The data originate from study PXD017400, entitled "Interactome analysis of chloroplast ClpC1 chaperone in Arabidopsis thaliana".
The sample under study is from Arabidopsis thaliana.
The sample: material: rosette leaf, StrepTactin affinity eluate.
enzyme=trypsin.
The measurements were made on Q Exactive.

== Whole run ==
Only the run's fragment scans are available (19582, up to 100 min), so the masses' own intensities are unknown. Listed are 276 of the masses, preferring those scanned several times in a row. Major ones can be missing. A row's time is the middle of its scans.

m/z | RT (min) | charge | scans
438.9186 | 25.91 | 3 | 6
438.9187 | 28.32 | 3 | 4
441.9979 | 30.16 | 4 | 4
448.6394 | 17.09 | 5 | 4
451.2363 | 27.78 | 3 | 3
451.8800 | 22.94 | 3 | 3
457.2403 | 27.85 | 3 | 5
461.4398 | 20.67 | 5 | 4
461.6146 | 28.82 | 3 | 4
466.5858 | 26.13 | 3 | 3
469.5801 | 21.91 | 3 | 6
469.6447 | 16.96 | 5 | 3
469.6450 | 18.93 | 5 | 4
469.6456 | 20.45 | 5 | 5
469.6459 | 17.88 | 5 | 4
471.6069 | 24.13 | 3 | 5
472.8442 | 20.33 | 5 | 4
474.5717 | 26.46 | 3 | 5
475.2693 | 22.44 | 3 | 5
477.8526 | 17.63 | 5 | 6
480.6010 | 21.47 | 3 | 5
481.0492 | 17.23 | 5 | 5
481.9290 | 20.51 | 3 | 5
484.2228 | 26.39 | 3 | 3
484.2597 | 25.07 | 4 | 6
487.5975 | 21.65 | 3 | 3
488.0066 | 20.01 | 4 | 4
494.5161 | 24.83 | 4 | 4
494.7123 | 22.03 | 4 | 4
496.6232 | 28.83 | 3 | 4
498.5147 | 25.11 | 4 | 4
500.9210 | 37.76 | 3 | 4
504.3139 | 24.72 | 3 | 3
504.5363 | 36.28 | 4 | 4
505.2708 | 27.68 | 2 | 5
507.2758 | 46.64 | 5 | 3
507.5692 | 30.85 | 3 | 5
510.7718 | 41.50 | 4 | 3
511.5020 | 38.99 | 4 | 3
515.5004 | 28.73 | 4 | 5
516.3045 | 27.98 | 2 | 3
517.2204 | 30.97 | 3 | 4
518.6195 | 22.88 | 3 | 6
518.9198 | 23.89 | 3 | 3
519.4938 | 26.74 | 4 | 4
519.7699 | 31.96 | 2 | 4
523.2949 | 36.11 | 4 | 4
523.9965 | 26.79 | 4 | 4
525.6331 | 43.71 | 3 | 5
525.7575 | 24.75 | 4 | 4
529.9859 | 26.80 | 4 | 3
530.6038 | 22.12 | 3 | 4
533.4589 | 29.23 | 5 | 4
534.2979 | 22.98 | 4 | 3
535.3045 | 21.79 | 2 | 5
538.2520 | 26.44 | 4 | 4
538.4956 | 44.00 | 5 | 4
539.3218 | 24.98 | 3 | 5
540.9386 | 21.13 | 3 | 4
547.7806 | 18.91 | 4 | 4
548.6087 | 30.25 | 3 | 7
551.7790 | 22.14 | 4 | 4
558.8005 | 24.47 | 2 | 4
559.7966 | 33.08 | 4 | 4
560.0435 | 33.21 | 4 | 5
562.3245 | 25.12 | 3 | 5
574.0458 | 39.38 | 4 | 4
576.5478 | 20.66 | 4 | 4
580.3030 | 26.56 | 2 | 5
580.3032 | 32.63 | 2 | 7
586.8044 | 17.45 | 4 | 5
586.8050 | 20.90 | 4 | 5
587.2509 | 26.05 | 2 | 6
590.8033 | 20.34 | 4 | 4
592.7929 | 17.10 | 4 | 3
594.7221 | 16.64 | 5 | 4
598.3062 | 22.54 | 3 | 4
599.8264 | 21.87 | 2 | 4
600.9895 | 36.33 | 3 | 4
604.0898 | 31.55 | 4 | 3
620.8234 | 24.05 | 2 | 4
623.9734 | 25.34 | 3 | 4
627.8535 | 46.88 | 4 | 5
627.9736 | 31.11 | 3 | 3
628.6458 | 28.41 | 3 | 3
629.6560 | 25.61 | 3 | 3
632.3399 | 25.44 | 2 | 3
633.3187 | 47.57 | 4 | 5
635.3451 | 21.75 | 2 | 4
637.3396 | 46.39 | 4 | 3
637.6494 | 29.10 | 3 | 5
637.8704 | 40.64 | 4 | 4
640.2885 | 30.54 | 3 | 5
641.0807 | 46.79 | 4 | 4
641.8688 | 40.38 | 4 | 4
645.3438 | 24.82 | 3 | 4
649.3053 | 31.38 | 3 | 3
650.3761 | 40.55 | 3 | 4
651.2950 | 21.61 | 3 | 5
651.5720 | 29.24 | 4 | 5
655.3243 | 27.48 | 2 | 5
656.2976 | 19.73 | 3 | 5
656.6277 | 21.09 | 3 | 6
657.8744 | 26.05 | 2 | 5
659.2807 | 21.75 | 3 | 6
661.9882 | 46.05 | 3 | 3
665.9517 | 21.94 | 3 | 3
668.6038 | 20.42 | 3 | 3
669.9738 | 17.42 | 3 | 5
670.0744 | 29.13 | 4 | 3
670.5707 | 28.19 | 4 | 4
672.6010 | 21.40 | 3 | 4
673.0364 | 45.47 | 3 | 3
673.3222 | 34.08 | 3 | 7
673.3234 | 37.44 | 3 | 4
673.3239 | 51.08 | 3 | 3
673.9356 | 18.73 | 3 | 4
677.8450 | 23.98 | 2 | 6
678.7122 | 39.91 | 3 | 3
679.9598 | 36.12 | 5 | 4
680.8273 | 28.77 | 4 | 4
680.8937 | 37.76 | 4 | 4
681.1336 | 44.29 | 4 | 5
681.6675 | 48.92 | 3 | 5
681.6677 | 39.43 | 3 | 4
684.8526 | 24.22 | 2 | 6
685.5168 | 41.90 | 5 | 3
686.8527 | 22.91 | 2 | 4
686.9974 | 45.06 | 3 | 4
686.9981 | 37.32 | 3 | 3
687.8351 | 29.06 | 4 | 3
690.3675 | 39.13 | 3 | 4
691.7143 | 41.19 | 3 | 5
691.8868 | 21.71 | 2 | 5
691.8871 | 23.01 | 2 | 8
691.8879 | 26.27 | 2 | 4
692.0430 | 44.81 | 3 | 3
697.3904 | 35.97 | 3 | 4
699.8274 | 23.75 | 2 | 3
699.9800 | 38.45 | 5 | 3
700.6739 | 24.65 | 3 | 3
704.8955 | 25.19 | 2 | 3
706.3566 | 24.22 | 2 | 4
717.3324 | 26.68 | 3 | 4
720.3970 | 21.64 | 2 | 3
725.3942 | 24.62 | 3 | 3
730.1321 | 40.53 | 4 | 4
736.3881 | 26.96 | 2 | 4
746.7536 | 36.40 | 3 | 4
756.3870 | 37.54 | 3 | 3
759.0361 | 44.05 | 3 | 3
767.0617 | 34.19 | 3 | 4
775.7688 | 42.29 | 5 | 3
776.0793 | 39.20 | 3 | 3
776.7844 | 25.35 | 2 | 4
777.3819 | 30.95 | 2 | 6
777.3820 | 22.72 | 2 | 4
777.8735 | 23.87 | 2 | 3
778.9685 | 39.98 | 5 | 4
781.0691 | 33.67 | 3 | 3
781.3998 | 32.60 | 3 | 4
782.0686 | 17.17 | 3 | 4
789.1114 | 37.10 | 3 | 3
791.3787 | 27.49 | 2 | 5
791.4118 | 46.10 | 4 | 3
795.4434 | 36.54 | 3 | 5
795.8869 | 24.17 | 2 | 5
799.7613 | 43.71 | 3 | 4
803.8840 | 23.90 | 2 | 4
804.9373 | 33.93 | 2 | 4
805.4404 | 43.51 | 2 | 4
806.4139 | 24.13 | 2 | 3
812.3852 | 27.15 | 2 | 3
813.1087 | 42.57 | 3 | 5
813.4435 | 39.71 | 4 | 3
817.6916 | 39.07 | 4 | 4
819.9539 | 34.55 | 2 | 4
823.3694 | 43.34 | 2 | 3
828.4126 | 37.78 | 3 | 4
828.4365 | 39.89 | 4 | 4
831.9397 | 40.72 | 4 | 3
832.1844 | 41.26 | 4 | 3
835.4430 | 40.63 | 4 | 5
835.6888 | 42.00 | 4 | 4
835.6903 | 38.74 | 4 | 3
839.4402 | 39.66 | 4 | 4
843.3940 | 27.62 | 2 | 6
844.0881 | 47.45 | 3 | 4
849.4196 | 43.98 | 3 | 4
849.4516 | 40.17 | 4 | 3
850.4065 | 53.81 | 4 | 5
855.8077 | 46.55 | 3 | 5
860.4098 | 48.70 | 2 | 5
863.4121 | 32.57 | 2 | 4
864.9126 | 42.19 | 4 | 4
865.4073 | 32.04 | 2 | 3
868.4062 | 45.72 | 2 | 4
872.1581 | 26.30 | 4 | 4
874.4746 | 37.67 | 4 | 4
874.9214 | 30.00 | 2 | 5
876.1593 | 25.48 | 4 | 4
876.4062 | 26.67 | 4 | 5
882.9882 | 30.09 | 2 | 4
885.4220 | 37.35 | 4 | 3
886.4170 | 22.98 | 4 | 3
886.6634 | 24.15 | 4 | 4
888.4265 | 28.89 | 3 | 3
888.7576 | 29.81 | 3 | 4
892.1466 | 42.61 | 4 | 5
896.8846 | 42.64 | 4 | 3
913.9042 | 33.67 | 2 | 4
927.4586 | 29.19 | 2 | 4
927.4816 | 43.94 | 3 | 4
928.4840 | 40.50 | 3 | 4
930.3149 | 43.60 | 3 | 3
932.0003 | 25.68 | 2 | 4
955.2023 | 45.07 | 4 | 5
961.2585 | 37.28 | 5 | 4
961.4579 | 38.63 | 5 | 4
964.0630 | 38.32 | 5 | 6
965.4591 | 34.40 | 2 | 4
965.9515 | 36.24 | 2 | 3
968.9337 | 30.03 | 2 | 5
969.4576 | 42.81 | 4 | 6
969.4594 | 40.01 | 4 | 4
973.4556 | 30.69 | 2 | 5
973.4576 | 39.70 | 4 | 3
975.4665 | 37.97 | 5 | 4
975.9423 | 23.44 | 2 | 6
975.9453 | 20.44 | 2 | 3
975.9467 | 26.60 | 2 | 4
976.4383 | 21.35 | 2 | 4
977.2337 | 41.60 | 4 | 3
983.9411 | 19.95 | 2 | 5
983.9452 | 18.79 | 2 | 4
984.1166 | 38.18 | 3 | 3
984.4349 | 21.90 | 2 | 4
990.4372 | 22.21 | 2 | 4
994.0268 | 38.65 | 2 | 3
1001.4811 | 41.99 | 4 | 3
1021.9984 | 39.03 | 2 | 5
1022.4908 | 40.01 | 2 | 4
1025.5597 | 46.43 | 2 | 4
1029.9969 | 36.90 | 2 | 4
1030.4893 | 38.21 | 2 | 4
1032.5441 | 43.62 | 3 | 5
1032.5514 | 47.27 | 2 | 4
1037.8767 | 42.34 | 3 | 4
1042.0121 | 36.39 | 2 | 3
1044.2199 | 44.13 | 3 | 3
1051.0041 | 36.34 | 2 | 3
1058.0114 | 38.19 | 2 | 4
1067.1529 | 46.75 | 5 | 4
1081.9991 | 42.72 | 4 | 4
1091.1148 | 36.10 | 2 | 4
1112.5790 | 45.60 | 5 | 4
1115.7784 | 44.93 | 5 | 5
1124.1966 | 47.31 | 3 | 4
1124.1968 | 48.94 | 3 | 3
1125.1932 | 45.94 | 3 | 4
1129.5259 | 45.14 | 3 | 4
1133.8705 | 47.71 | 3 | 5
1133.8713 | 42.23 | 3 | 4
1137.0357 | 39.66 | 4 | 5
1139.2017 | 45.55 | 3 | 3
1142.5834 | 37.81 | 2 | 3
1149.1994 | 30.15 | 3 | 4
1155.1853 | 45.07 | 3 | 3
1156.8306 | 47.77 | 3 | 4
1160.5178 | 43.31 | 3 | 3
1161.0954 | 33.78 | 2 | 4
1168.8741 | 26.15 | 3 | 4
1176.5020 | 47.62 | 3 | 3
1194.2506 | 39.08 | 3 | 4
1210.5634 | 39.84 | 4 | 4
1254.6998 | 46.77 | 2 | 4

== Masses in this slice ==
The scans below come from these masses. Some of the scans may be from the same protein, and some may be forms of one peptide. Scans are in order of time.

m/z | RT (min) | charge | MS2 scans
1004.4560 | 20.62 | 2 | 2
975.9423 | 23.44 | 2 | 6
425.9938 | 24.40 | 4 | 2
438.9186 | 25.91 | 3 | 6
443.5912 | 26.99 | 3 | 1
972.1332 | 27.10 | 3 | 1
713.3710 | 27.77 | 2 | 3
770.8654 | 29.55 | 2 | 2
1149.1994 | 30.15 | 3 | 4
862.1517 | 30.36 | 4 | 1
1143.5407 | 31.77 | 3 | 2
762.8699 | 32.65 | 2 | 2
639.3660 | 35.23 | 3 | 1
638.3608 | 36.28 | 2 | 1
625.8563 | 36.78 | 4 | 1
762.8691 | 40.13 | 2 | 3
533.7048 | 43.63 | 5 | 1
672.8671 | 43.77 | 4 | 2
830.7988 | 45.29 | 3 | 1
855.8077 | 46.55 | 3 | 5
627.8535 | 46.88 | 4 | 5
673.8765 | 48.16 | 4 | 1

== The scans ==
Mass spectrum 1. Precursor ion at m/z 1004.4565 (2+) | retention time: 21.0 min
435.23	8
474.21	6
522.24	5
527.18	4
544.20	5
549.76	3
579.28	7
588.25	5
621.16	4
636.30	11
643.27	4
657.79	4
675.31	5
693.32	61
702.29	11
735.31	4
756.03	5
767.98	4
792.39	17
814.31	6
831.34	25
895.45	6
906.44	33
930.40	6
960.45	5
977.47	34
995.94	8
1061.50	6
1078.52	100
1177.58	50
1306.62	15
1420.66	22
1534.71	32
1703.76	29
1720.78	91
Putative peptide: (cam)-MVGENNEVTANVGGGSSSNK
Conf.: 45%
Runners-up: M(cam)VGENNEVTANVGGGSSSNK (confidence 25%)
The fragments leave the site open.
Source protein: Chaperone protein ClpC1, chloroplastic (CLPC1, Q9FI56), if the peptide is right
Fragment annotation (top candidate): 474.21 b4; 579.28 y6; 588.25 b5; 636.30 y7; 675.31 y8-H2O; 693.32 y8; 702.29 b6; 792.39 y9; 814.31 b7-NH3; 831.34 b7; 906.44 y10; 930.40 b8; 960.45 y11-NH3; 977.47 y11; 995.94 precursor-NH3 2+; 1061.50 y12-NH3; 1078.52 y12; 1177.58 y13; 1306.62 y14; 1420.66 y15; 1534.71 y16; 1703.76 y18-NH3; 1720.78 y18

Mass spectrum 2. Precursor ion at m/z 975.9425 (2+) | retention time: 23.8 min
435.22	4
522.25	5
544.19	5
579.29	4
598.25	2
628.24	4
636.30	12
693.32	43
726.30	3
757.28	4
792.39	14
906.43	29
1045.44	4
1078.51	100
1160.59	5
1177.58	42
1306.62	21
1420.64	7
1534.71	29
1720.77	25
Putative peptide: MVGENNEVTANVGGGSSSNK
Conf.: 90%
Source protein: Chaperone protein ClpC1, chloroplastic (CLPC1, Q9FI56)
Fragment annotation: 435.22 y4; 522.25 y5; 628.24 b6-NH3; 636.30 y7; 693.32 y8; 757.28 b7-NH3; 792.39 y9; 906.43 y10; 1078.51 y12; 1177.58 y13; 1306.62 y14; 1534.71 y16; 1720.77 y18

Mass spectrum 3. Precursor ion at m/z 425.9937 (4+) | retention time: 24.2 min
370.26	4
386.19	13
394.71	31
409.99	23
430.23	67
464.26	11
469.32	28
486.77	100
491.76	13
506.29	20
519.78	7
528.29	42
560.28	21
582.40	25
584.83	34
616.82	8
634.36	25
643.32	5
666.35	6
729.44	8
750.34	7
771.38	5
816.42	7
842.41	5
Putative peptide: AIK(cam)VIM(ox)LAQEEARR
Conf.: 20%
Runners-up: (cam)-AIKVIM(ox)LAQEEARR (confidence 15%)
The fragments leave the site open.
Source protein: Chaperone protein ClpC1, chloroplastic (CLPC1, Q9FI56), if the peptide is right
Fragment annotation (top candidate): 386.19 y6-NH3 2+; 394.71 y6 2+; 409.99 precursor-CH4SO 4+; 430.23 y7 2+; 469.32 b4; 486.77 y8 2+; 506.29 y12 3+; 528.29 y9-CH4SO 2+; 560.28 y9 2+; 582.40 b5; 584.83 y10-CH4SO 2+; 616.82 y10 2+; 634.36 y11-CH4SO 2+; 643.32 y5-NH3; 666.35 y11 2+; 729.44 b6; 771.38 y6-NH3; 842.41 y7-NH3

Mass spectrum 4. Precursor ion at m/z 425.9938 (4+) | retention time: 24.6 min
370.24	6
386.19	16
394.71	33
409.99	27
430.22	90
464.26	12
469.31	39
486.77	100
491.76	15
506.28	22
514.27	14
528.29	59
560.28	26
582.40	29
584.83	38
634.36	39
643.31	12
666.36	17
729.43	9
Putative peptide: (cam)-AIKVIM(ox)LAQEEARR
Conf.: 20%
Runners-up: AIK(cam)VIM(ox)LAQEEARR (confidence 15%)
The fragments leave the site open.
Source protein: Chaperone protein ClpC1, chloroplastic (CLPC1, Q9FI56), if the peptide is right
Fragment annotation (top candidate): 370.24 b3; 386.19 y6-NH3 2+; 394.71 y6 2+; 409.99 precursor-CH4SO 4+; 430.22 y7 2+; 469.31 b4; 486.77 y8 2+; 514.27 y4-NH3; 528.29 y9-CH4SO 2+; 560.28 y9 2+; 582.40 b5; 634.36 y11-CH4SO 2+; 643.31 y5-NH3; 666.36 y11 2+; 729.43 b6

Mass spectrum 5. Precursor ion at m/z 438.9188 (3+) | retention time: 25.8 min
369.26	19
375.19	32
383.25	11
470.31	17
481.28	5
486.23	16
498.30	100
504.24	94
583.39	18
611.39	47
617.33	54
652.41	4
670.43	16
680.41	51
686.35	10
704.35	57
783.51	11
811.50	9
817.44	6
Putative peptide: RVLELSLEEAR
Conf.: 99%
Source protein: Chaperone protein ClpC1, chloroplastic (CLPC1, Q9FI56) (or a close relative)
Fragment annotation: 369.26 b3; 375.19 y3; 470.31 a4; 481.28 b4-NH3; 486.23 y4-H2O; 498.30 b4; 504.24 y4; 583.39 a5; 611.39 b5; 617.33 y5; 680.41 b6-H2O; 686.35 y6-H2O; 704.35 y6; 783.51 a7; 811.50 b7; 817.44 y7

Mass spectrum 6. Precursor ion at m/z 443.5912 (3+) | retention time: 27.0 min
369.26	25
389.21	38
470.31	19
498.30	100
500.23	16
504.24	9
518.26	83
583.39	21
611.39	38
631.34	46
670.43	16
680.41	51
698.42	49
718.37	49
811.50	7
Relative to scan 5, the neutral mass is about 14.02 Da heavier. The peaks in common include scan 5's b3, b4, b5 and b7. Moved by the same mass: that scan's y3 to 389.21, y4 to 518.26, y5 to 631.34, y6 to 718.37.
Putative peptide: RVLELSLEE(me)AR
Conf.: 70%
Runners-up: RVLELSLEEAR(me) (confidence 10%); RVLELSLE(me)EAR (confidence 5%)
The fragments leave the site open.
Source protein: Chaperone protein ClpC1, chloroplastic (CLPC1, Q9FI56) (or a close relative)
Fragment annotation (top candidate): 369.26 b3; 389.21 y3; 470.31 a4; 498.30 b4; 518.26 y4; 583.39 a5; 611.39 b5; 631.34 y5; 670.43 a6; 680.41 b6-H2O; 698.42 b6; 718.37 y6; 811.50 b7

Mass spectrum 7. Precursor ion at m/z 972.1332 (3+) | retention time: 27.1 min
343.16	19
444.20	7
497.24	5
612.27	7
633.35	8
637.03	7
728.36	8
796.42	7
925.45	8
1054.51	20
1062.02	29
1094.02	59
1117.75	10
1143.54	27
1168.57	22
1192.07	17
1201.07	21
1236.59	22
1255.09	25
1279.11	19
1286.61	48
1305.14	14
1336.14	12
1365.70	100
Putative peptide: NEVTANVGGGSSSNKM(ox)PTLEEYGTNLTK
Conf.: 90%
Source protein: Chaperone protein ClpC1, chloroplastic (CLPC1, Q9FI56)
Fragment annotation: 343.16 b3; 444.20 b4; 497.24 b5-H2O; 612.27 b6-NH3; 633.35 y6; 728.36 b7; 796.42 y7; 925.45 y8; 1054.51 y9; 1062.02 y21-CH4SO 2+; 1094.02 y21 2+; 1143.54 y22 2+; 1192.07 y23-NH3 2+; 1286.61 y25 2+; 1336.14 y26 2+; 1365.70 y12

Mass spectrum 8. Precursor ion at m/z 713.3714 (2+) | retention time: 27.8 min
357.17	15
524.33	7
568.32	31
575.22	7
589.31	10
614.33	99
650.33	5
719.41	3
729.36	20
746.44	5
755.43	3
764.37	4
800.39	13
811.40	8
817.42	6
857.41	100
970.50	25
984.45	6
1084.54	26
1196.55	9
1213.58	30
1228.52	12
Putative peptide: VLENLGADPS(fo)NIR
Conf.: 85%
Source protein: Chaperone protein ClpC1, chloroplastic (CLPC1, Q9FI56) (or a close relative)
Fragment annotation: 614.33 y5; 729.36 y6; 800.39 y7; 857.41 y8; 970.50 y9; 1084.54 y10; 1196.55 y11-NH3; 1213.58 y11

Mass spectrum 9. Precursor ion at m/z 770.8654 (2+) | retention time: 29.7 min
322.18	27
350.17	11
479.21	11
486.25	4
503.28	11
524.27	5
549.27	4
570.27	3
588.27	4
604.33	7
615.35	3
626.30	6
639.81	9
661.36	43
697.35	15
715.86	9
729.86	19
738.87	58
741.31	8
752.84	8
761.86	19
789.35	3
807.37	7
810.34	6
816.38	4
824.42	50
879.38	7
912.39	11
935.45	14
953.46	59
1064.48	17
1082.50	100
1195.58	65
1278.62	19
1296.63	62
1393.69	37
Putative peptide: M(ox)PTLEEYGTNLT(fo)K
Conf.: 85%
Source protein: Chaperone protein ClpC1, chloroplastic (CLPC1, Q9FI56) (or a close relative)
Fragment annotation: 486.25 y4-NH3; 503.28 y4; 524.27 b5-CH4SO; 570.27 PTLEE internal; 588.27 b5; 604.33 y5; 639.81 y11-H2O 2+; 661.36 y6; 697.35 y12 2+; 738.87 precursor-CH4SO 2+; 761.86 precursor-H2O 2+; 816.38 b7-CH4SO; 824.42 y7; 935.45 y8-H2O; 953.46 y8; 1064.48 y9-H2O; 1082.50 y9; 1195.58 y10; 1278.62 y11-H2O; 1296.63 y11; 1393.69 y12

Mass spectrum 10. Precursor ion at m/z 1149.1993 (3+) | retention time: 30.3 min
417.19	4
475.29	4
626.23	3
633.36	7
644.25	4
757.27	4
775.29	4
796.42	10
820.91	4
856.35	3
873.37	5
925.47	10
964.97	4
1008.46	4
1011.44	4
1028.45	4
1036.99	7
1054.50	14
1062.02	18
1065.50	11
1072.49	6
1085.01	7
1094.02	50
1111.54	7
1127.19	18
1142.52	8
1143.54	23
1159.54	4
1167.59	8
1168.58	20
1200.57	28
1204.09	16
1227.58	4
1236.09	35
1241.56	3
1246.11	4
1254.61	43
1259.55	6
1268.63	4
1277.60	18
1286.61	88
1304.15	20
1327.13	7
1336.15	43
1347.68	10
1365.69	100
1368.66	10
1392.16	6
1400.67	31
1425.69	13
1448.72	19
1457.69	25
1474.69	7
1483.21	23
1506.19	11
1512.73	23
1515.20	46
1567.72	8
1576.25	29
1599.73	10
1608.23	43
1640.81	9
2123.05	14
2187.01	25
Relative to scan 7, the neutral mass is about 531.20 Da heavier. Recurring here: that scan's y7, y8, y9, y12, y21 2+, y22 2+, y25 2+ and y26 2+. Moved by the same mass: that scan's b7 to 1259.55 (b12 here).
Putative peptide: MVGEN(deam)NEVTANVGGGSSSNKM(ox)PTLEEYGTNLTK
Conf.: 90%
Runners-up: MVGENN(deam)EVTANVGGGSSSNKM(ox)PTLEEYGTNLTK (confidence 10%)
The fragments leave the site open.
Source protein: Chaperone protein ClpC1, chloroplastic (CLPC1, Q9FI56)
Fragment annotation (top candidate): 475.29 y4; 633.36 y6; 757.27 b7-H2O; 775.29 b7; 796.42 y7; 820.91 y14 2+; 856.35 b8-H2O; 925.47 y8; 964.97 y17 2+; 1028.45 b10-H2O; 1036.99 y19 2+; 1054.50 y9; 1062.02 y21-CH4SO 2+; 1065.50 y20 2+; 1072.49 y31 3+; 1085.01 y21-H2O 2+; 1094.02 y21 2+; 1111.54 y22-CH4SO 2+; 1143.54 y22 2+; 1167.59 y10; 1168.58 y23-CH4SO 2+; 1200.57 y23 2+; 1204.09 y24-CH4SO 2+; 1227.58 y24-NH3 2+; 1236.09 y24 2+; 1254.61 y25-CH4SO 2+; 1259.55 b12; 1268.63 y11; 1277.60 y25-H2O 2+; 1286.61 y25 2+; 1304.15 y26-CH4SO 2+; 1327.13 y26-H2O 2+; 1336.15 y26 2+; 1347.68 y12-H2O; 1365.69 y12; 1368.66 y27-CH4SO 2+; 1392.16 y27-NH3 2+; 1400.67 y27 2+; 1425.69 y28-CH4SO 2+; 1448.72 y13-CH4SO; 1457.69 y28 2+; 1483.21 y29-CH4SO 2+; 1506.19 y29-H2O 2+; 1512.73 y13; 1515.20 y29 2+; 1599.73 b31 2+; 1608.23 y31 2+; 1640.81 y14; 2187.01 y21

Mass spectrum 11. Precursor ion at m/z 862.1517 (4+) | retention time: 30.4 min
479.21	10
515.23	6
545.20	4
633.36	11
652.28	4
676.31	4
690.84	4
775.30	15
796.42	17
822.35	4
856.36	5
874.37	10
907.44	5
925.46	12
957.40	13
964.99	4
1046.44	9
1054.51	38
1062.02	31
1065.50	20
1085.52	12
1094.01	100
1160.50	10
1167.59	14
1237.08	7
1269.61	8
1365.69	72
Putative peptide: MVGEN(deam)NEVTANVGGGSSSNKM(ox)PTLEEYGTNLTK
Conf.: 45%
Runners-up: MVGENN(deam)EVTANVGGGSSSNKM(ox)PTLEEYGTNLTK (confidence 40%)
The fragments leave the site open.
Source protein: Chaperone protein ClpC1, chloroplastic (CLPC1, Q9FI56)
Fragment annotation (top candidate): 633.36 y6; 775.30 b7; 796.42 y7; 856.36 b8-H2O; 874.37 b8; 907.44 y8-H2O; 925.46 y8; 957.40 b9-H2O; 1046.44 b10; 1054.51 y9; 1062.02 y21-CH4SO 2+; 1065.50 y20 2+; 1085.52 y21-NH3 2+; 1094.01 y21 2+; 1160.50 b11; 1167.59 y10; 1365.69 y12

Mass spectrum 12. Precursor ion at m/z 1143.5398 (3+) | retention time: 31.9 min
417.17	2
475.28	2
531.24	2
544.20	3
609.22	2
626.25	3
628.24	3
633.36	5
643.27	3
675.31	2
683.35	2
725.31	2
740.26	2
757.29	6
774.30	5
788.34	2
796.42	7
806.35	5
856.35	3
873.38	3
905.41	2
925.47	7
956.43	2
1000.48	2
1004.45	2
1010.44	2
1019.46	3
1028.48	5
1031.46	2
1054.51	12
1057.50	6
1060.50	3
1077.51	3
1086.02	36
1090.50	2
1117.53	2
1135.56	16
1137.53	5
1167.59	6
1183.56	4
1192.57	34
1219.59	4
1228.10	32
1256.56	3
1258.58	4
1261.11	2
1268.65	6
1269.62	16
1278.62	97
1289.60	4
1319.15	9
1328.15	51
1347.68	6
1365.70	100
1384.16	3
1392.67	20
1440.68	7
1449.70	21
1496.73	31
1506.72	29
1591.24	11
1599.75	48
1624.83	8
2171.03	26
Relative to scan 10, the neutral mass is about 16.98 Da lighter. Shared peaks include that scan's y4, y6, y7, y8, y9, y10, y11 and y12. Moved by the same mass, divided by the ion's charge: that scan's b31 2+ to 1591.24, y29 2+ to 1506.72, y31 2+ to 1599.75.
Putative peptide: MVGENNEVTANVGGGSSSNKMPTLEEYGTNLTK
Conf.: 99%
Source protein: Chaperone protein ClpC1, chloroplastic (CLPC1, Q9FI56)
Fragment annotation: 475.28 y4; 628.24 b6-NH3; 633.36 y6; 683.35 y12 2+; 757.29 b7-NH3; 774.30 b7; 796.42 y7; 856.35 b8-NH3; 873.38 b8; 925.47 y8; 956.43 b9-H2O; 1000.48 y18 2+; 1054.51 y9; 1057.50 y20 2+; 1077.51 y21-NH3 2+; 1086.02 y21 2+; 1135.56 y22 2+; 1137.53 precursor-H2O 3+; 1167.59 y10; 1183.56 y23-H2O 2+; 1192.57 y23 2+; 1219.59 y24-NH3 2+; 1228.10 y24 2+; 1258.58 b12; 1268.65 y11; 1269.62 y25-H2O 2+; 1278.62 y25 2+; 1319.15 y26-H2O 2+; 1328.15 y26 2+; 1347.68 y12-H2O; 1365.70 y12; 1384.16 y27-NH3 2+; 1392.67 y27 2+; 1440.68 y28-H2O 2+; 1449.70 y28 2+; 1496.73 y13; 1506.72 y29 2+; 1591.24 b31 2+; 1599.75 y31 2+; 1624.83 y14; 2171.03 y21

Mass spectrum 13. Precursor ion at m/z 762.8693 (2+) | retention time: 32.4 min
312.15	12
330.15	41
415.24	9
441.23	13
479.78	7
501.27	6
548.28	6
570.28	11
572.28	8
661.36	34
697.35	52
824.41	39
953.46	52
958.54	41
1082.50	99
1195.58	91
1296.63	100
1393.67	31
Putative peptide: MPTLEEYGT(fo)NLTK
Conf.: 45%
Runners-up: MPTLEEYGTNLT(fo)K (confidence 45%)
The fragments leave the site open.
Source protein: Chaperone protein ClpC1, chloroplastic (CLPC1, Q9FI56) (or a close relative)
Fragment annotation (top candidate): 330.15 b3; 441.23 PTLE internal; 570.28 PTLEE internal; 572.28 b5; 661.36 y6; 697.35 y12 2+; 824.41 y7; 953.46 y8; 1082.50 y9; 1195.58 y10; 1296.63 y11; 1393.67 y12

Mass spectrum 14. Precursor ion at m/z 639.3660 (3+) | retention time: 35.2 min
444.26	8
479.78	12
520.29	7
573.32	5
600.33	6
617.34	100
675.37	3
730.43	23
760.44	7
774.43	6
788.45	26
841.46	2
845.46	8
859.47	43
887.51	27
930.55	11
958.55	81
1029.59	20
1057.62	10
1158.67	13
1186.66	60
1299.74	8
Putative peptide: IIGRGSGFVAVEIPFTPR
Conf.: 90%
Source protein: Chaperone protein ClpC1, chloroplastic (CLPC1, Q9FI56) (or a close relative)
Fragment annotation: 444.26 b9 2+; 479.78 b10 2+; 520.29 y4; 617.34 y5; 730.43 y6; 760.44 a8; 788.45 b8; 841.46 y7-H2O; 845.46 y16 2+; 859.47 y7; 887.51 b9; 930.55 a10; 958.55 b10; 1029.59 y9; 1057.62 b11; 1158.67 a12; 1186.66 b12; 1299.74 b13

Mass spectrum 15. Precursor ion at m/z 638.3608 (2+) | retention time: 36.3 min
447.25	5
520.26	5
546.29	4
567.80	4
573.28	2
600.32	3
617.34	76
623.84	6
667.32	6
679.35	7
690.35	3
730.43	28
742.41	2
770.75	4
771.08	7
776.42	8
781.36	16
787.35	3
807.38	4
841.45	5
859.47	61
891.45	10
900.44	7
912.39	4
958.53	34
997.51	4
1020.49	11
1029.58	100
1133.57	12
Against scan 14, the neutral mass is about 640.37 Da lighter. Recurring here: that scan's y5, y6, y7 and y9.
Putative peptide: FVAVEIPFTPR
Conf.: 99%
Source protein: Chaperone protein ClpC1, chloroplastic (CLPC1, Q9FI56) (or a close relative)
Fragment annotation: 600.32 y5-NH3; 617.34 y5; 730.43 y6; 841.45 y7-H2O; 859.47 y7; 958.53 y8; 1029.58 y9

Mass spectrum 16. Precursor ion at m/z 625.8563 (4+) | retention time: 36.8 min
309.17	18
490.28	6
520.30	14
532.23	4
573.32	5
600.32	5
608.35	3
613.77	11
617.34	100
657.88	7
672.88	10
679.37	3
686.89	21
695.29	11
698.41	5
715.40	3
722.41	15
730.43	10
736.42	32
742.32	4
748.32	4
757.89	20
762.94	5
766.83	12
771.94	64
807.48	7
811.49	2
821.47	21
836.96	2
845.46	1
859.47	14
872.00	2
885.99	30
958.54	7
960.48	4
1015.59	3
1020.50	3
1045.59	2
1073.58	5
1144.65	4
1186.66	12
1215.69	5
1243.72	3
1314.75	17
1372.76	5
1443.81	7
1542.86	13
Compared with scan 14, the neutral mass is about 584.32 Da heavier. The peaks in common include that scan's y5, y6, y7 and y16 2+. Moved by the same mass, divided by the ion's charge: scan 14's b8 to 1372.76 (b13 here), b9 2+ to 736.42 (b14 2+ here), b10 to 1542.86 (b15 here), b10 2+ to 771.94 (b15 2+ here).
Putative peptide: VEVEKIIGRGSGFVAVEIPFTPR
Conf.: 90%
Source protein: Chaperone protein ClpC1, chloroplastic (CLPC1, Q9FI56) (or a close relative)
Fragment annotation: 309.17 y5 2+; 617.34 y5; 686.89 b13 2+; 698.41 b6; 730.43 y6; 736.42 b14 2+; 762.94 b15-H2O 2+; 771.94 b15 2+; 811.49 b7; 821.47 b16 2+; 845.46 y16 2+; 859.47 y7; 885.99 b17 2+; 958.54 y8; 1372.76 b13; 1542.86 b15

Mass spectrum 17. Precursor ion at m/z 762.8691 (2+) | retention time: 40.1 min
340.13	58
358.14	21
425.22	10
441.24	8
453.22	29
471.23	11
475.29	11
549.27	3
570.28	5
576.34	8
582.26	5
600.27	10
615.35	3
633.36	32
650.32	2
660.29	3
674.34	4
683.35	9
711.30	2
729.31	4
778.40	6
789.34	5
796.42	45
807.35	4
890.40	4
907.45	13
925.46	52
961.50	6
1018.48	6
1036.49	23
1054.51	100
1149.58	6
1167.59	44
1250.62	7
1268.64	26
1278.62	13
Against scan 12, this peptide measures about 1903.87 Da lighter. The peaks in common include scan 12's y4, y6, y7, y8, y9, y10, y11 and y12 2+.
Putative peptide: (fo)-MPTLEEYGTNLTK
Conf.: 90%
Source protein: Chaperone protein ClpC1, chloroplastic (CLPC1, Q9FI56) (or a close relative)
Fragment annotation: 340.13 b3-H2O; 358.14 b3; 441.24 PTLE internal; 453.22 b4-H2O; 471.23 b4; 475.29 y4; 570.28 PTLEE internal; 576.34 y5; 582.26 b5-H2O; 600.27 b5; 615.35 y6-H2O; 633.36 y6; 683.35 y12 2+; 711.30 b6-H2O; 729.31 b6; 796.42 y7; 907.45 y8-H2O; 925.46 y8; 1036.49 y9-H2O; 1054.51 y9; 1149.58 y10-H2O; 1167.59 y10; 1250.62 y11-H2O; 1268.64 y11

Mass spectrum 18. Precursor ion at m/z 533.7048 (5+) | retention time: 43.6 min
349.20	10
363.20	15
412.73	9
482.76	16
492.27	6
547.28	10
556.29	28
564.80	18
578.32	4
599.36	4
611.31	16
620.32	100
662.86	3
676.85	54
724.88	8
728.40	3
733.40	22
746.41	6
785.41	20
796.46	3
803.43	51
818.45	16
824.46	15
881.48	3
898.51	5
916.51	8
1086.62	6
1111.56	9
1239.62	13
Putative peptide: RLGHNFVGTEQILLGLIGEGTGIAAK
Conf.: 99%
Source protein: Chaperone protein ClpC1, chloroplastic (CLPC1, Q9FI56) (or a close relative)
Fragment annotation: 363.20 b6 2+; 412.73 b7 2+; 482.76 b9-H2O 2+; 547.28 b10-H2O 2+; 556.29 b10 2+; 578.32 b5; 599.36 y7-H2O; 611.31 b11-H2O 2+; 620.32 b11 2+; 676.85 b12 2+; 724.88 b13-NH3 2+; 728.40 y8-H2O; 733.40 b13 2+; 746.41 y8; 785.41 y9-H2O; 796.46 a7; 803.43 y9; 818.45 b15 2+; 824.46 b7; 881.48 b8; 898.51 y10-H2O; 916.51 y10; 1086.62 y12; 1111.56 b10; 1239.62 b11

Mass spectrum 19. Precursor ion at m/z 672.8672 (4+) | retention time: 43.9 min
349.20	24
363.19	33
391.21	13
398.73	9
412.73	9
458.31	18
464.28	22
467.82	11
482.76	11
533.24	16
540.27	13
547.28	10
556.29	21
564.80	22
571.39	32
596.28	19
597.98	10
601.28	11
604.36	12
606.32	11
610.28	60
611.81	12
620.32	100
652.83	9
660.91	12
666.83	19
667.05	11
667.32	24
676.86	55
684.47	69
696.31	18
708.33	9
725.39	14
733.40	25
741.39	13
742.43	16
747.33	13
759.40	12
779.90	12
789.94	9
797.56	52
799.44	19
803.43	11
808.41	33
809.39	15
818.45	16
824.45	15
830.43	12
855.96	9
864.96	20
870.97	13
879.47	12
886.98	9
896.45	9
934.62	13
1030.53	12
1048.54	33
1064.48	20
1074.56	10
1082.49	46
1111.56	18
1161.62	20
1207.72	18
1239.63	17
Putative peptide: not identified

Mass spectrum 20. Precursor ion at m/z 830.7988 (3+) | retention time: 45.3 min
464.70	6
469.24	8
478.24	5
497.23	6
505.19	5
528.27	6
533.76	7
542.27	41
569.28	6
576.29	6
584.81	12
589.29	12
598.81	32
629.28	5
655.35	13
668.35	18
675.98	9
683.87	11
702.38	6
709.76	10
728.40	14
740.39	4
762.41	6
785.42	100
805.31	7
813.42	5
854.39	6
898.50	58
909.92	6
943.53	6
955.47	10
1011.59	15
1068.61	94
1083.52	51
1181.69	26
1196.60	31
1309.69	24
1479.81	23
Putative peptide: LGHNFVGTEQILLGLIGE(-h2o)GTGIAAK
Conf.: 20%
Runners-up: LGHNFVGTEQILLGLIGEGT(-h2o)GIAAK (confidence 15%)
The fragments leave the site open.
Source protein: Chaperone protein ClpC1, chloroplastic (CLPC1, Q9FI56) (or a close relative), if the peptide is right
Fragment annotation (top candidate): 469.24 b9-H2O 2+; 478.24 b9 2+; 533.76 b10-NH3 2+; 542.27 b10 2+; 569.28 b5; 598.81 b11 2+; 655.35 b12 2+; 668.35 b6; 728.40 y8; 740.39 b14 2+; 785.42 y9; 898.50 y10; 955.47 b9; 1011.59 y11; 1068.61 y12; 1083.52 b10; 1181.69 y13; 1196.60 b11; 1309.69 b12; 1479.81 b14

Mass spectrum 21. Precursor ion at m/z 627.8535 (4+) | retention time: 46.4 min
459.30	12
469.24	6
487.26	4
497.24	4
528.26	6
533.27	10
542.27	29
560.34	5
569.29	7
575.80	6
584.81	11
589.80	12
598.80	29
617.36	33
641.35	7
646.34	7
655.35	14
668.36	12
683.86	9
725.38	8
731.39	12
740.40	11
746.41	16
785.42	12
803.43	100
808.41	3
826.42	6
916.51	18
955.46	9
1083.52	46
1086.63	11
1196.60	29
Compared with scan 18, the neutral mass is about 156.10 Da lighter. Recurring here: that scan's y8, y9, y10 and y12. Shifted by that mass, divided by the ion's charge: that scan's b7 to 668.36 (b6 here), b8 to 725.38 (b7 here), b10 to 955.46 (b9 here), b11 to 1083.52 (b10 here), b11 2+ to 542.27 (b10 2+ here).
Putative peptide: LGHNFVGTEQILLGLIGEGTGIAAK
Conf.: 99%
Source protein: Chaperone protein ClpC1, chloroplastic (CLPC1, Q9FI56) (or a close relative)
Fragment annotation: 459.30 y5; 469.24 b9-H2O 2+; 533.27 b10-H2O 2+; 542.27 b10 2+; 560.34 y6; 569.29 b5; 589.80 b11-H2O 2+; 598.80 b11 2+; 617.36 y7; 646.34 b12-H2O 2+; 655.35 b12 2+; 668.36 b6; 725.38 b7; 731.39 b14-H2O 2+; 740.40 b14 2+; 746.41 y8; 785.42 y9-H2O; 803.43 y9; 808.41 b8-H2O; 826.42 b8; 916.51 y10; 955.46 b9; 1083.52 b10; 1086.63 y12; 1196.60 b11

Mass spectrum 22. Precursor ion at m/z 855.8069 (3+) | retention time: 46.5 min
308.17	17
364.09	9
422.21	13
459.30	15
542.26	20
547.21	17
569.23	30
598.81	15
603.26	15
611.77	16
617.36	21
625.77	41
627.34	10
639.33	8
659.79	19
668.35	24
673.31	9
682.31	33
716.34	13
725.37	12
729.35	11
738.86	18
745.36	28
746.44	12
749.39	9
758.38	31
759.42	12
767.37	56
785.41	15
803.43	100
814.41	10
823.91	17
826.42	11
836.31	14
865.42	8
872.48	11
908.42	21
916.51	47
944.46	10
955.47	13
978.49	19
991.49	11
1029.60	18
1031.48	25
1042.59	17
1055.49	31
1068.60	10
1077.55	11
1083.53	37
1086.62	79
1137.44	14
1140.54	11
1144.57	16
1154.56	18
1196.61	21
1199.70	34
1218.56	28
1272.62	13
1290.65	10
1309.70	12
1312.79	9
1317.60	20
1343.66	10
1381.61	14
Putative peptide: unassigned

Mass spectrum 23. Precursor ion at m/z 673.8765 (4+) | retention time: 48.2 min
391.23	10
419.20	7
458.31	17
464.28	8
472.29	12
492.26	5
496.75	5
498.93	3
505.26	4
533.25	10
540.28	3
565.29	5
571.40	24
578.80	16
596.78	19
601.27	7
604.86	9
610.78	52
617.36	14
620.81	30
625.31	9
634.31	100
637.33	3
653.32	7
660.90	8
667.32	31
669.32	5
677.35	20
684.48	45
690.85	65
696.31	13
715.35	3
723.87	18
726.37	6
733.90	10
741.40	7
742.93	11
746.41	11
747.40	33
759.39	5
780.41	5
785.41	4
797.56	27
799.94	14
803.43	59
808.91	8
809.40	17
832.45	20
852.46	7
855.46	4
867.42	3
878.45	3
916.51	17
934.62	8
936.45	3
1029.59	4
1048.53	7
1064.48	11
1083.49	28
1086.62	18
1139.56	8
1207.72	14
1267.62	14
Putative peptide: (fo)-RLGHNFVGTEQILLGLIGEGTGIAAK
Conf.: 15%
Runners-up: RLGHNFVGT(fo)EQILLGLIGEGTGIAAK (confidence 10%)
The fragments leave the site open.
Source protein: Chaperone protein ClpC1, chloroplastic (CLPC1, Q9FI56) (or a close relative), if the peptide is right
Fragment annotation (top candidate): 492.26 b4; 496.75 b9-H2O 2+; 617.36 y7; 625.31 b11-H2O 2+; 634.31 b11 2+; 690.85 b12 2+; 746.41 y8; 747.40 b13 2+; 785.41 y9-H2O; 803.43 y9; 832.45 b15 2+; 852.46 b7; 916.51 y10; 1029.59 y11; 1086.62 y12; 1139.56 b10; 1267.62 b11

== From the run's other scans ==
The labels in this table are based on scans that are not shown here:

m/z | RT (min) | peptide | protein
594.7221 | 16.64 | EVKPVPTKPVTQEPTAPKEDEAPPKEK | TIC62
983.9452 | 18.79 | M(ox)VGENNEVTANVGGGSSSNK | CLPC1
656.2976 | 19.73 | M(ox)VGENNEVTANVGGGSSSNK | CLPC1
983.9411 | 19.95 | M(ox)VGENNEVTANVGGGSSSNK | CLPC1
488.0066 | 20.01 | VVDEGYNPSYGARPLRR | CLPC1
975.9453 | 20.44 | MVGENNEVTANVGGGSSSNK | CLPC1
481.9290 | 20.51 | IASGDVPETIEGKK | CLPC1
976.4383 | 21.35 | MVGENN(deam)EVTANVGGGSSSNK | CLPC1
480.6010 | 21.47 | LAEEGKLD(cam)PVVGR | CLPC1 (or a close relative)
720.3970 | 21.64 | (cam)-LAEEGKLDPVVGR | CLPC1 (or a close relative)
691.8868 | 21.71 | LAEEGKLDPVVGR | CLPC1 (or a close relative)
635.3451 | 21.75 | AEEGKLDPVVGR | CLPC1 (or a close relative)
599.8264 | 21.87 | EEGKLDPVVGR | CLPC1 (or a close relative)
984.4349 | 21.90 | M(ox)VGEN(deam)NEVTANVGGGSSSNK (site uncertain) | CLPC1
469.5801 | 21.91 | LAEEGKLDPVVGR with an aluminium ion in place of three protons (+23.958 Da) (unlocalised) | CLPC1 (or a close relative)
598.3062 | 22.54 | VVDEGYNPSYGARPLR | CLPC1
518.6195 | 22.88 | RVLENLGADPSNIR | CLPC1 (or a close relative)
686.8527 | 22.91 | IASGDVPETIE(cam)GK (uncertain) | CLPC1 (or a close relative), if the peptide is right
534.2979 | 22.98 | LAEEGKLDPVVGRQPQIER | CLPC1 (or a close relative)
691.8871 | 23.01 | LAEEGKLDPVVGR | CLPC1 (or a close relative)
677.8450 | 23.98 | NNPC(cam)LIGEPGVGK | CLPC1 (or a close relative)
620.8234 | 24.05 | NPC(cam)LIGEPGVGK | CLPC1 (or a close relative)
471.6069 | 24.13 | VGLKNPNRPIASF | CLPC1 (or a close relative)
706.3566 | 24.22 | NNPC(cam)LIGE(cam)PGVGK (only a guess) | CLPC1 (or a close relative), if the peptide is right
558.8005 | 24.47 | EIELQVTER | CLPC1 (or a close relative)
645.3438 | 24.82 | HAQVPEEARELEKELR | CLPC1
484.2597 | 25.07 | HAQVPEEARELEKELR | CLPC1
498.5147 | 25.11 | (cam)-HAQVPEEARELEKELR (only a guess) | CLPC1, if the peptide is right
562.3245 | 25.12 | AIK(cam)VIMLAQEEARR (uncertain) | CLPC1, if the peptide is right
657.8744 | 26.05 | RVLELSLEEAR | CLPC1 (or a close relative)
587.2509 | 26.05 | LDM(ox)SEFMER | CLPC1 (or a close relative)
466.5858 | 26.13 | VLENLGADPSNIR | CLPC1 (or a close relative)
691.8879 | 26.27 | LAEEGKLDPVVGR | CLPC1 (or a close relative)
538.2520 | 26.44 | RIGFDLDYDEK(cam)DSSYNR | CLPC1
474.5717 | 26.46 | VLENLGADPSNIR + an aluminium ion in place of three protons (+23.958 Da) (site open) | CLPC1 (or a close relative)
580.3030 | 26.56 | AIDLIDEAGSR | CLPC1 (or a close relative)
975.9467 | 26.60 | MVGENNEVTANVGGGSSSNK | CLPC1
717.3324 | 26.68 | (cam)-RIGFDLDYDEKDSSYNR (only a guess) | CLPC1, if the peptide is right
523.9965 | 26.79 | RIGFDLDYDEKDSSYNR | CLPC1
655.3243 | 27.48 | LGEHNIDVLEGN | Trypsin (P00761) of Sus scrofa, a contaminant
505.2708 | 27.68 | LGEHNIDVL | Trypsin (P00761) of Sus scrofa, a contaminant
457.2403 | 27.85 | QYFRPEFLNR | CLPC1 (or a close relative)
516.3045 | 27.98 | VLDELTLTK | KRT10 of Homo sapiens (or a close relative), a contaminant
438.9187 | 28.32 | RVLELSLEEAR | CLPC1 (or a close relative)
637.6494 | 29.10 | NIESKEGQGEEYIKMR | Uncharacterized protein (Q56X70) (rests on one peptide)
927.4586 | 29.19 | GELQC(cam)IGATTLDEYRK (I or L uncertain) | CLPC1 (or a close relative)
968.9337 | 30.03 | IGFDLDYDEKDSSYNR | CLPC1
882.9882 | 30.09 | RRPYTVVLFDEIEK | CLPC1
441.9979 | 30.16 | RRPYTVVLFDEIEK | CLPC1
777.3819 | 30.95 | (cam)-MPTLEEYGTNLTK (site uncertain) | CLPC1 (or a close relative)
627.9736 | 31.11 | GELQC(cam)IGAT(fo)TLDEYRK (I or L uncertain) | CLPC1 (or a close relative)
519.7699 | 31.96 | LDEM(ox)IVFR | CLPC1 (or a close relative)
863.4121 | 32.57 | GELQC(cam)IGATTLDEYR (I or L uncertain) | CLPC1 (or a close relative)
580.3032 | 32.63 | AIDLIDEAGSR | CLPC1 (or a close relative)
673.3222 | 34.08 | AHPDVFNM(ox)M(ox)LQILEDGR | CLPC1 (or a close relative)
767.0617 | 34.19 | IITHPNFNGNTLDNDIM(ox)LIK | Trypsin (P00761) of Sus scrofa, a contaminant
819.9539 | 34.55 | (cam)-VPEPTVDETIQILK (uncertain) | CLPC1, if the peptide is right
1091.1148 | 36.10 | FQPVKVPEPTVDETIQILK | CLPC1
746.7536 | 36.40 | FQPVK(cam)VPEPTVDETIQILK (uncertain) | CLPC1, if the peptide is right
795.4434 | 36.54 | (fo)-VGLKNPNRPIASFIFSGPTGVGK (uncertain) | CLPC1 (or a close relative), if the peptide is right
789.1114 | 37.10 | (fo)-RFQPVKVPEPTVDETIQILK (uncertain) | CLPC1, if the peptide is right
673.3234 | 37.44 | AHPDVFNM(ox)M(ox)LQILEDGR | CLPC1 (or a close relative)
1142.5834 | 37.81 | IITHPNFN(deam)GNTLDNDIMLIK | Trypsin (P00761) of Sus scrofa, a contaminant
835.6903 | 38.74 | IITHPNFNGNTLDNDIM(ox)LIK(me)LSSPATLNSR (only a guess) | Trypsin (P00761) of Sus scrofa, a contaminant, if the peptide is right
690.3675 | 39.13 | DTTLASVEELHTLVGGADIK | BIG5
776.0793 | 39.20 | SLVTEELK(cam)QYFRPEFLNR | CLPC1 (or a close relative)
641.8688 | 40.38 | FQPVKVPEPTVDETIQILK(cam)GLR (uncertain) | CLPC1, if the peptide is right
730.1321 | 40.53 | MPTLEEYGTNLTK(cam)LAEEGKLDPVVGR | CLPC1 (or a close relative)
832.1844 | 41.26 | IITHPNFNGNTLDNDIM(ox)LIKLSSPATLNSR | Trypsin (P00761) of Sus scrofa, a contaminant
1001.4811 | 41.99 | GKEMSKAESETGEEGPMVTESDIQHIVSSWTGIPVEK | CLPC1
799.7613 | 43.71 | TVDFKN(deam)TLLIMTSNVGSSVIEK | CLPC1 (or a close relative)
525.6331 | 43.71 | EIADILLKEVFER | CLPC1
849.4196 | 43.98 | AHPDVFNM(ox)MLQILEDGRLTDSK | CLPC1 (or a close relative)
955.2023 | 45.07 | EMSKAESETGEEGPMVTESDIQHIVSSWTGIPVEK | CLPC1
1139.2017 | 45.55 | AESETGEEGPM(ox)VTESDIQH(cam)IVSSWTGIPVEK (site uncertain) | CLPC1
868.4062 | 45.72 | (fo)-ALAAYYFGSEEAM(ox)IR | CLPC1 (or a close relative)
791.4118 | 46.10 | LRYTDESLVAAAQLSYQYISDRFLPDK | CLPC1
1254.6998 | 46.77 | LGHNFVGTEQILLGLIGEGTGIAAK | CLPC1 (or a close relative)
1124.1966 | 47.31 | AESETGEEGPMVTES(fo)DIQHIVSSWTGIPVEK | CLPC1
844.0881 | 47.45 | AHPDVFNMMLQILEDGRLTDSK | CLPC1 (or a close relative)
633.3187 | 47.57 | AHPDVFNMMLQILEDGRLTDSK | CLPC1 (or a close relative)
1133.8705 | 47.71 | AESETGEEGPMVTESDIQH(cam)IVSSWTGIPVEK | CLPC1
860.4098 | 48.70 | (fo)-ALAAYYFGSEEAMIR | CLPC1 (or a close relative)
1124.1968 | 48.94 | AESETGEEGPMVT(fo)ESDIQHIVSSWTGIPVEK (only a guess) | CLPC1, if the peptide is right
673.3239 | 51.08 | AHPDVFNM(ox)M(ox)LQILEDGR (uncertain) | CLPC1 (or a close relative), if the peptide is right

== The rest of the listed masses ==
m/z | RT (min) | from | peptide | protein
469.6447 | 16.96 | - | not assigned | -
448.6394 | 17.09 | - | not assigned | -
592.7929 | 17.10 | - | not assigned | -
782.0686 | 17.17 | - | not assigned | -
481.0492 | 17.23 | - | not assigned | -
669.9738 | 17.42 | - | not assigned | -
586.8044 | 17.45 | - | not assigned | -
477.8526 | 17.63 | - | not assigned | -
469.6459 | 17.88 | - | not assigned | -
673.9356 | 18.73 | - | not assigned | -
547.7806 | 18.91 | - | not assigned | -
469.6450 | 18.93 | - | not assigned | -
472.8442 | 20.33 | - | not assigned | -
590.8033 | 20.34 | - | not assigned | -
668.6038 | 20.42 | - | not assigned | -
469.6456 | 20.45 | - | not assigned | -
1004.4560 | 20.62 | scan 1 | (cam)-MVGENNEVTANVGGGSSSNK (only a guess) | CLPC1, if the peptide is right
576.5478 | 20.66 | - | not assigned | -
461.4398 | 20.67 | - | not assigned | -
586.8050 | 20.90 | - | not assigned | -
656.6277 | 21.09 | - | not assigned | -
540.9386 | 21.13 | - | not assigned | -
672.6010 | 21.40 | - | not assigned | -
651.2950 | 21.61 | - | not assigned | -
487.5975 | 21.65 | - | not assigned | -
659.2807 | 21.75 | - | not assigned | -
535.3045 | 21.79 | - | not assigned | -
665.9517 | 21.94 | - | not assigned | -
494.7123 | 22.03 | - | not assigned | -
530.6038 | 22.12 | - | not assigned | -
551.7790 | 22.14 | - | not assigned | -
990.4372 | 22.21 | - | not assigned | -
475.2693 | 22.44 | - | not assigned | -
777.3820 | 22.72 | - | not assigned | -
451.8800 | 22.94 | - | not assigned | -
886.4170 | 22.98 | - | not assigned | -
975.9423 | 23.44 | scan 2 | MVGENNEVTANVGGGSSSNK | CLPC1
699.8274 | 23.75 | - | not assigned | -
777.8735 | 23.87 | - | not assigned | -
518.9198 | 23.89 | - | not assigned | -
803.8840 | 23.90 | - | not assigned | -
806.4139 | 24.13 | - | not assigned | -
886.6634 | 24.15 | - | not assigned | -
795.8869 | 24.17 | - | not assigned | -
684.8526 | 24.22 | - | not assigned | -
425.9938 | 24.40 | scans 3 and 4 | AIK(cam)VIM(ox)LAQEEARR (only a guess) | CLPC1, if the peptide is right
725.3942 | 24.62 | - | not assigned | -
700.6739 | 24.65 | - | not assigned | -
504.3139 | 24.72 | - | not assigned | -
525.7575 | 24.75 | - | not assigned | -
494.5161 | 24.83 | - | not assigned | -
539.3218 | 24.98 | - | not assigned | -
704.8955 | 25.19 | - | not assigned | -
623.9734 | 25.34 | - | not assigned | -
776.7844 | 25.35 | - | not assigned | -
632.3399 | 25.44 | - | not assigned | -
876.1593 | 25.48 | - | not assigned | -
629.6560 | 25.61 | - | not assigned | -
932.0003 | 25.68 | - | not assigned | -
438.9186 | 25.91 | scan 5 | RVLELSLEEAR | CLPC1 (or a close relative)
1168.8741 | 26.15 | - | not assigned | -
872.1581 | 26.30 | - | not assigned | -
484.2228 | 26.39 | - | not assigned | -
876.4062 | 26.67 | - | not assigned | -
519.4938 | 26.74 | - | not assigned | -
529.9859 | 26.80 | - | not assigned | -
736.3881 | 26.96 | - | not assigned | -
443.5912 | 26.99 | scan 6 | RVLELSLEE(me)AR (site uncertain) | CLPC1 (or a close relative)
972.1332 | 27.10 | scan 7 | NEVTANVGGGSSSNKM(ox)PTLEEYGTNLTK | CLPC1
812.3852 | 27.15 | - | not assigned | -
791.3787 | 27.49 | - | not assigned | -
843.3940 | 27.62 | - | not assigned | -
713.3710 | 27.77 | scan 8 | VLENLGADPS(fo)NIR | CLPC1 (or a close relative)
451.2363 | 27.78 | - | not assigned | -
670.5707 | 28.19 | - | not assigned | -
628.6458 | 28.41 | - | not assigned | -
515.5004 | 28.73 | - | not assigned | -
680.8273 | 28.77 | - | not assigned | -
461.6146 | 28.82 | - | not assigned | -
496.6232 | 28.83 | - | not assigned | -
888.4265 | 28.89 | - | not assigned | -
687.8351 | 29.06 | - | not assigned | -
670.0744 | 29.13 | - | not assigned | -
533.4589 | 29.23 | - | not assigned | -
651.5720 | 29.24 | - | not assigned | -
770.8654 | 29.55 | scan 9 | M(ox)PTLEEYGTNLT(fo)K | CLPC1 (or a close relative)
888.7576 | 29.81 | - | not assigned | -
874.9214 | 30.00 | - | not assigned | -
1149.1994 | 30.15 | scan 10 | MVGEN(deam)NEVTANVGGGSSSNKM(ox)PTLEEYGTNLTK (site uncertain) | CLPC1
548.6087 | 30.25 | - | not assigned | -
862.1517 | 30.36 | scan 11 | MVGEN(deam)NEVTANVGGGSSSNKM(ox)PTLEEYGTNLTK (site uncertain) | CLPC1
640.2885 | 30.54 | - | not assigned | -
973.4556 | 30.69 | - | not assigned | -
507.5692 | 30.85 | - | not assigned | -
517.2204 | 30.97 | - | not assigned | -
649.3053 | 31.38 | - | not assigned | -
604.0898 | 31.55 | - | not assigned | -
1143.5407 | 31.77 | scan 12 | MVGENNEVTANVGGGSSSNKMPTLEEYGTNLTK | CLPC1
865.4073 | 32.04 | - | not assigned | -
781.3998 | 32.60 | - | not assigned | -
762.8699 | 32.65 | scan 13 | MPTLEEYGT(fo)NLTK (site uncertain) | CLPC1 (or a close relative)
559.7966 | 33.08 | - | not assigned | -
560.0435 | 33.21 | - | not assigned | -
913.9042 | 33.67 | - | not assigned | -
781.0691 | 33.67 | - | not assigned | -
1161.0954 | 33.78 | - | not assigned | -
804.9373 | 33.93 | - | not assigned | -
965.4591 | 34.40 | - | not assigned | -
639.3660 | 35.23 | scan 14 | IIGRGSGFVAVEIPFTPR | CLPC1 (or a close relative)
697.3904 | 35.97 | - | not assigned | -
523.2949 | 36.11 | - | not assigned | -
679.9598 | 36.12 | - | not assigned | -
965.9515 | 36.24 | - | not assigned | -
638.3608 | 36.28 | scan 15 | FVAVEIPFTPR | CLPC1 (or a close relative)
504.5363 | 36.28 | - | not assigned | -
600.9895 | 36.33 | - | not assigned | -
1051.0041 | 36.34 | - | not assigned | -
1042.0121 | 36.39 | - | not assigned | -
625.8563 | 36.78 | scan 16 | VEVEKIIGRGSGFVAVEIPFTPR | CLPC1 (or a close relative)
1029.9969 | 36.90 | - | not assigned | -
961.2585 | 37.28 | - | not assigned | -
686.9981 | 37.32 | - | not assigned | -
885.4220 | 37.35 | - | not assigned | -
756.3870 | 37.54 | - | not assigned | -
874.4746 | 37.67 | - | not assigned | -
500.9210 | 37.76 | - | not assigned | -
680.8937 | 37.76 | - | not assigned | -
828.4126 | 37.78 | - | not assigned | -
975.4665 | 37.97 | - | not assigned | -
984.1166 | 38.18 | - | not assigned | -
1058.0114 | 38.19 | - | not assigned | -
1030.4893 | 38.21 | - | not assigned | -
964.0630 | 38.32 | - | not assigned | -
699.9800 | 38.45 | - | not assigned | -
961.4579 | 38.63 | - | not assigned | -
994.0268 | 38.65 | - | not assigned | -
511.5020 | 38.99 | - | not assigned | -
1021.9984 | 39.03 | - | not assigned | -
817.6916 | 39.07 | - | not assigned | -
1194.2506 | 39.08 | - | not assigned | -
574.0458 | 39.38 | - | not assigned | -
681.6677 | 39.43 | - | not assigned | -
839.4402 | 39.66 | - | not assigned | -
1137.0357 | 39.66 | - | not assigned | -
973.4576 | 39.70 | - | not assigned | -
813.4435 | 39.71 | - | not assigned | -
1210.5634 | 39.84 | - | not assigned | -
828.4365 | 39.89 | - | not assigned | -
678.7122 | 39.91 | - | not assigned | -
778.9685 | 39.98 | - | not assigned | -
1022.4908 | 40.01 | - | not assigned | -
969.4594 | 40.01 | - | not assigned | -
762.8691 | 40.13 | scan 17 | (fo)-MPTLEEYGTNLTK | CLPC1 (or a close relative)
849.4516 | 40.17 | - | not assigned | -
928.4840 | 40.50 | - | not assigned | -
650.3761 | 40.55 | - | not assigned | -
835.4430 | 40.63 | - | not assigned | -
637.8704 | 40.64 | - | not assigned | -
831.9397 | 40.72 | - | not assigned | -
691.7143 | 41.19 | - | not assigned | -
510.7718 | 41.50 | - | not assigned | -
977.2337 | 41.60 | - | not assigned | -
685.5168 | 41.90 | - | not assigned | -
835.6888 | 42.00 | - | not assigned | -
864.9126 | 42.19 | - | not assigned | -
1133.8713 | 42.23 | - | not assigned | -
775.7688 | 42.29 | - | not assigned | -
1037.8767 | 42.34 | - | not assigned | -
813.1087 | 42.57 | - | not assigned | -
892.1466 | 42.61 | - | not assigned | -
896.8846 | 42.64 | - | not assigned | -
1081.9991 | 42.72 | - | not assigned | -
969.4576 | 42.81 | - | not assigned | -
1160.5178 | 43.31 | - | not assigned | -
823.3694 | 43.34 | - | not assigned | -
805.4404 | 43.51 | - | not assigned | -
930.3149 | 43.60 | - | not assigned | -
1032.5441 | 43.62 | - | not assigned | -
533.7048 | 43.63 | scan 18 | RLGHNFVGTEQILLGLIGEGTGIAAK | CLPC1 (or a close relative)
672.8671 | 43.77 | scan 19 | not assigned | -
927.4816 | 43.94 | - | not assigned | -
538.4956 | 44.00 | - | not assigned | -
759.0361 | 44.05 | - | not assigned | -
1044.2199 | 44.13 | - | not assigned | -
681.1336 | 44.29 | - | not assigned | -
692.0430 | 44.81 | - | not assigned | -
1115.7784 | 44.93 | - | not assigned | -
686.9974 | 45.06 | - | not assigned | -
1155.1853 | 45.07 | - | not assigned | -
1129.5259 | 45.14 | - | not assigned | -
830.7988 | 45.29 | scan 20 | LGHNFVGTEQILLGLIGE(-h2o)GTGIAAK (only a guess) | CLPC1 (or a close relative), if the peptide is right
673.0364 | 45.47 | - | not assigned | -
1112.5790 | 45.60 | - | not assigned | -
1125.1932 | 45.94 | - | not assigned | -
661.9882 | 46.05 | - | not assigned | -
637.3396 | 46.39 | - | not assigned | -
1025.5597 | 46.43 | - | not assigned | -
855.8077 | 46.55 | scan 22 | not assigned | -
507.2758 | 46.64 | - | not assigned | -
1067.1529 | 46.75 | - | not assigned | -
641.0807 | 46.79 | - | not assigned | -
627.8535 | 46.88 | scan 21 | LGHNFVGTEQILLGLIGEGTGIAAK | CLPC1 (or a close relative)
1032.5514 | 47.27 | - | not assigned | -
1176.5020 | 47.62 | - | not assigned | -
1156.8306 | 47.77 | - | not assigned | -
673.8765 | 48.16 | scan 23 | (fo)-RLGHNFVGTEQILLGLIGEGTGIAAK (only a guess) | CLPC1 (or a close relative), if the peptide is right
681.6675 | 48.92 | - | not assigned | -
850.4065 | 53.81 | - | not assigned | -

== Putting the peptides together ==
- Scans 2, 5, 6, 7, 8, 9, 10, 11, 12, 13, 14, 15, 16, 17, 18 and 21: 11 peptides of Chaperone protein ClpC1, chloroplastic (CLPC1, Q9FI56). These scans cover residues 115-140, 154-176, 179-189, 216-228 and 234-266 of its 929 residues. 8 of the peptides could also come from a close relative. Scans 1, 3, 4, 20 and 23 may belong here too.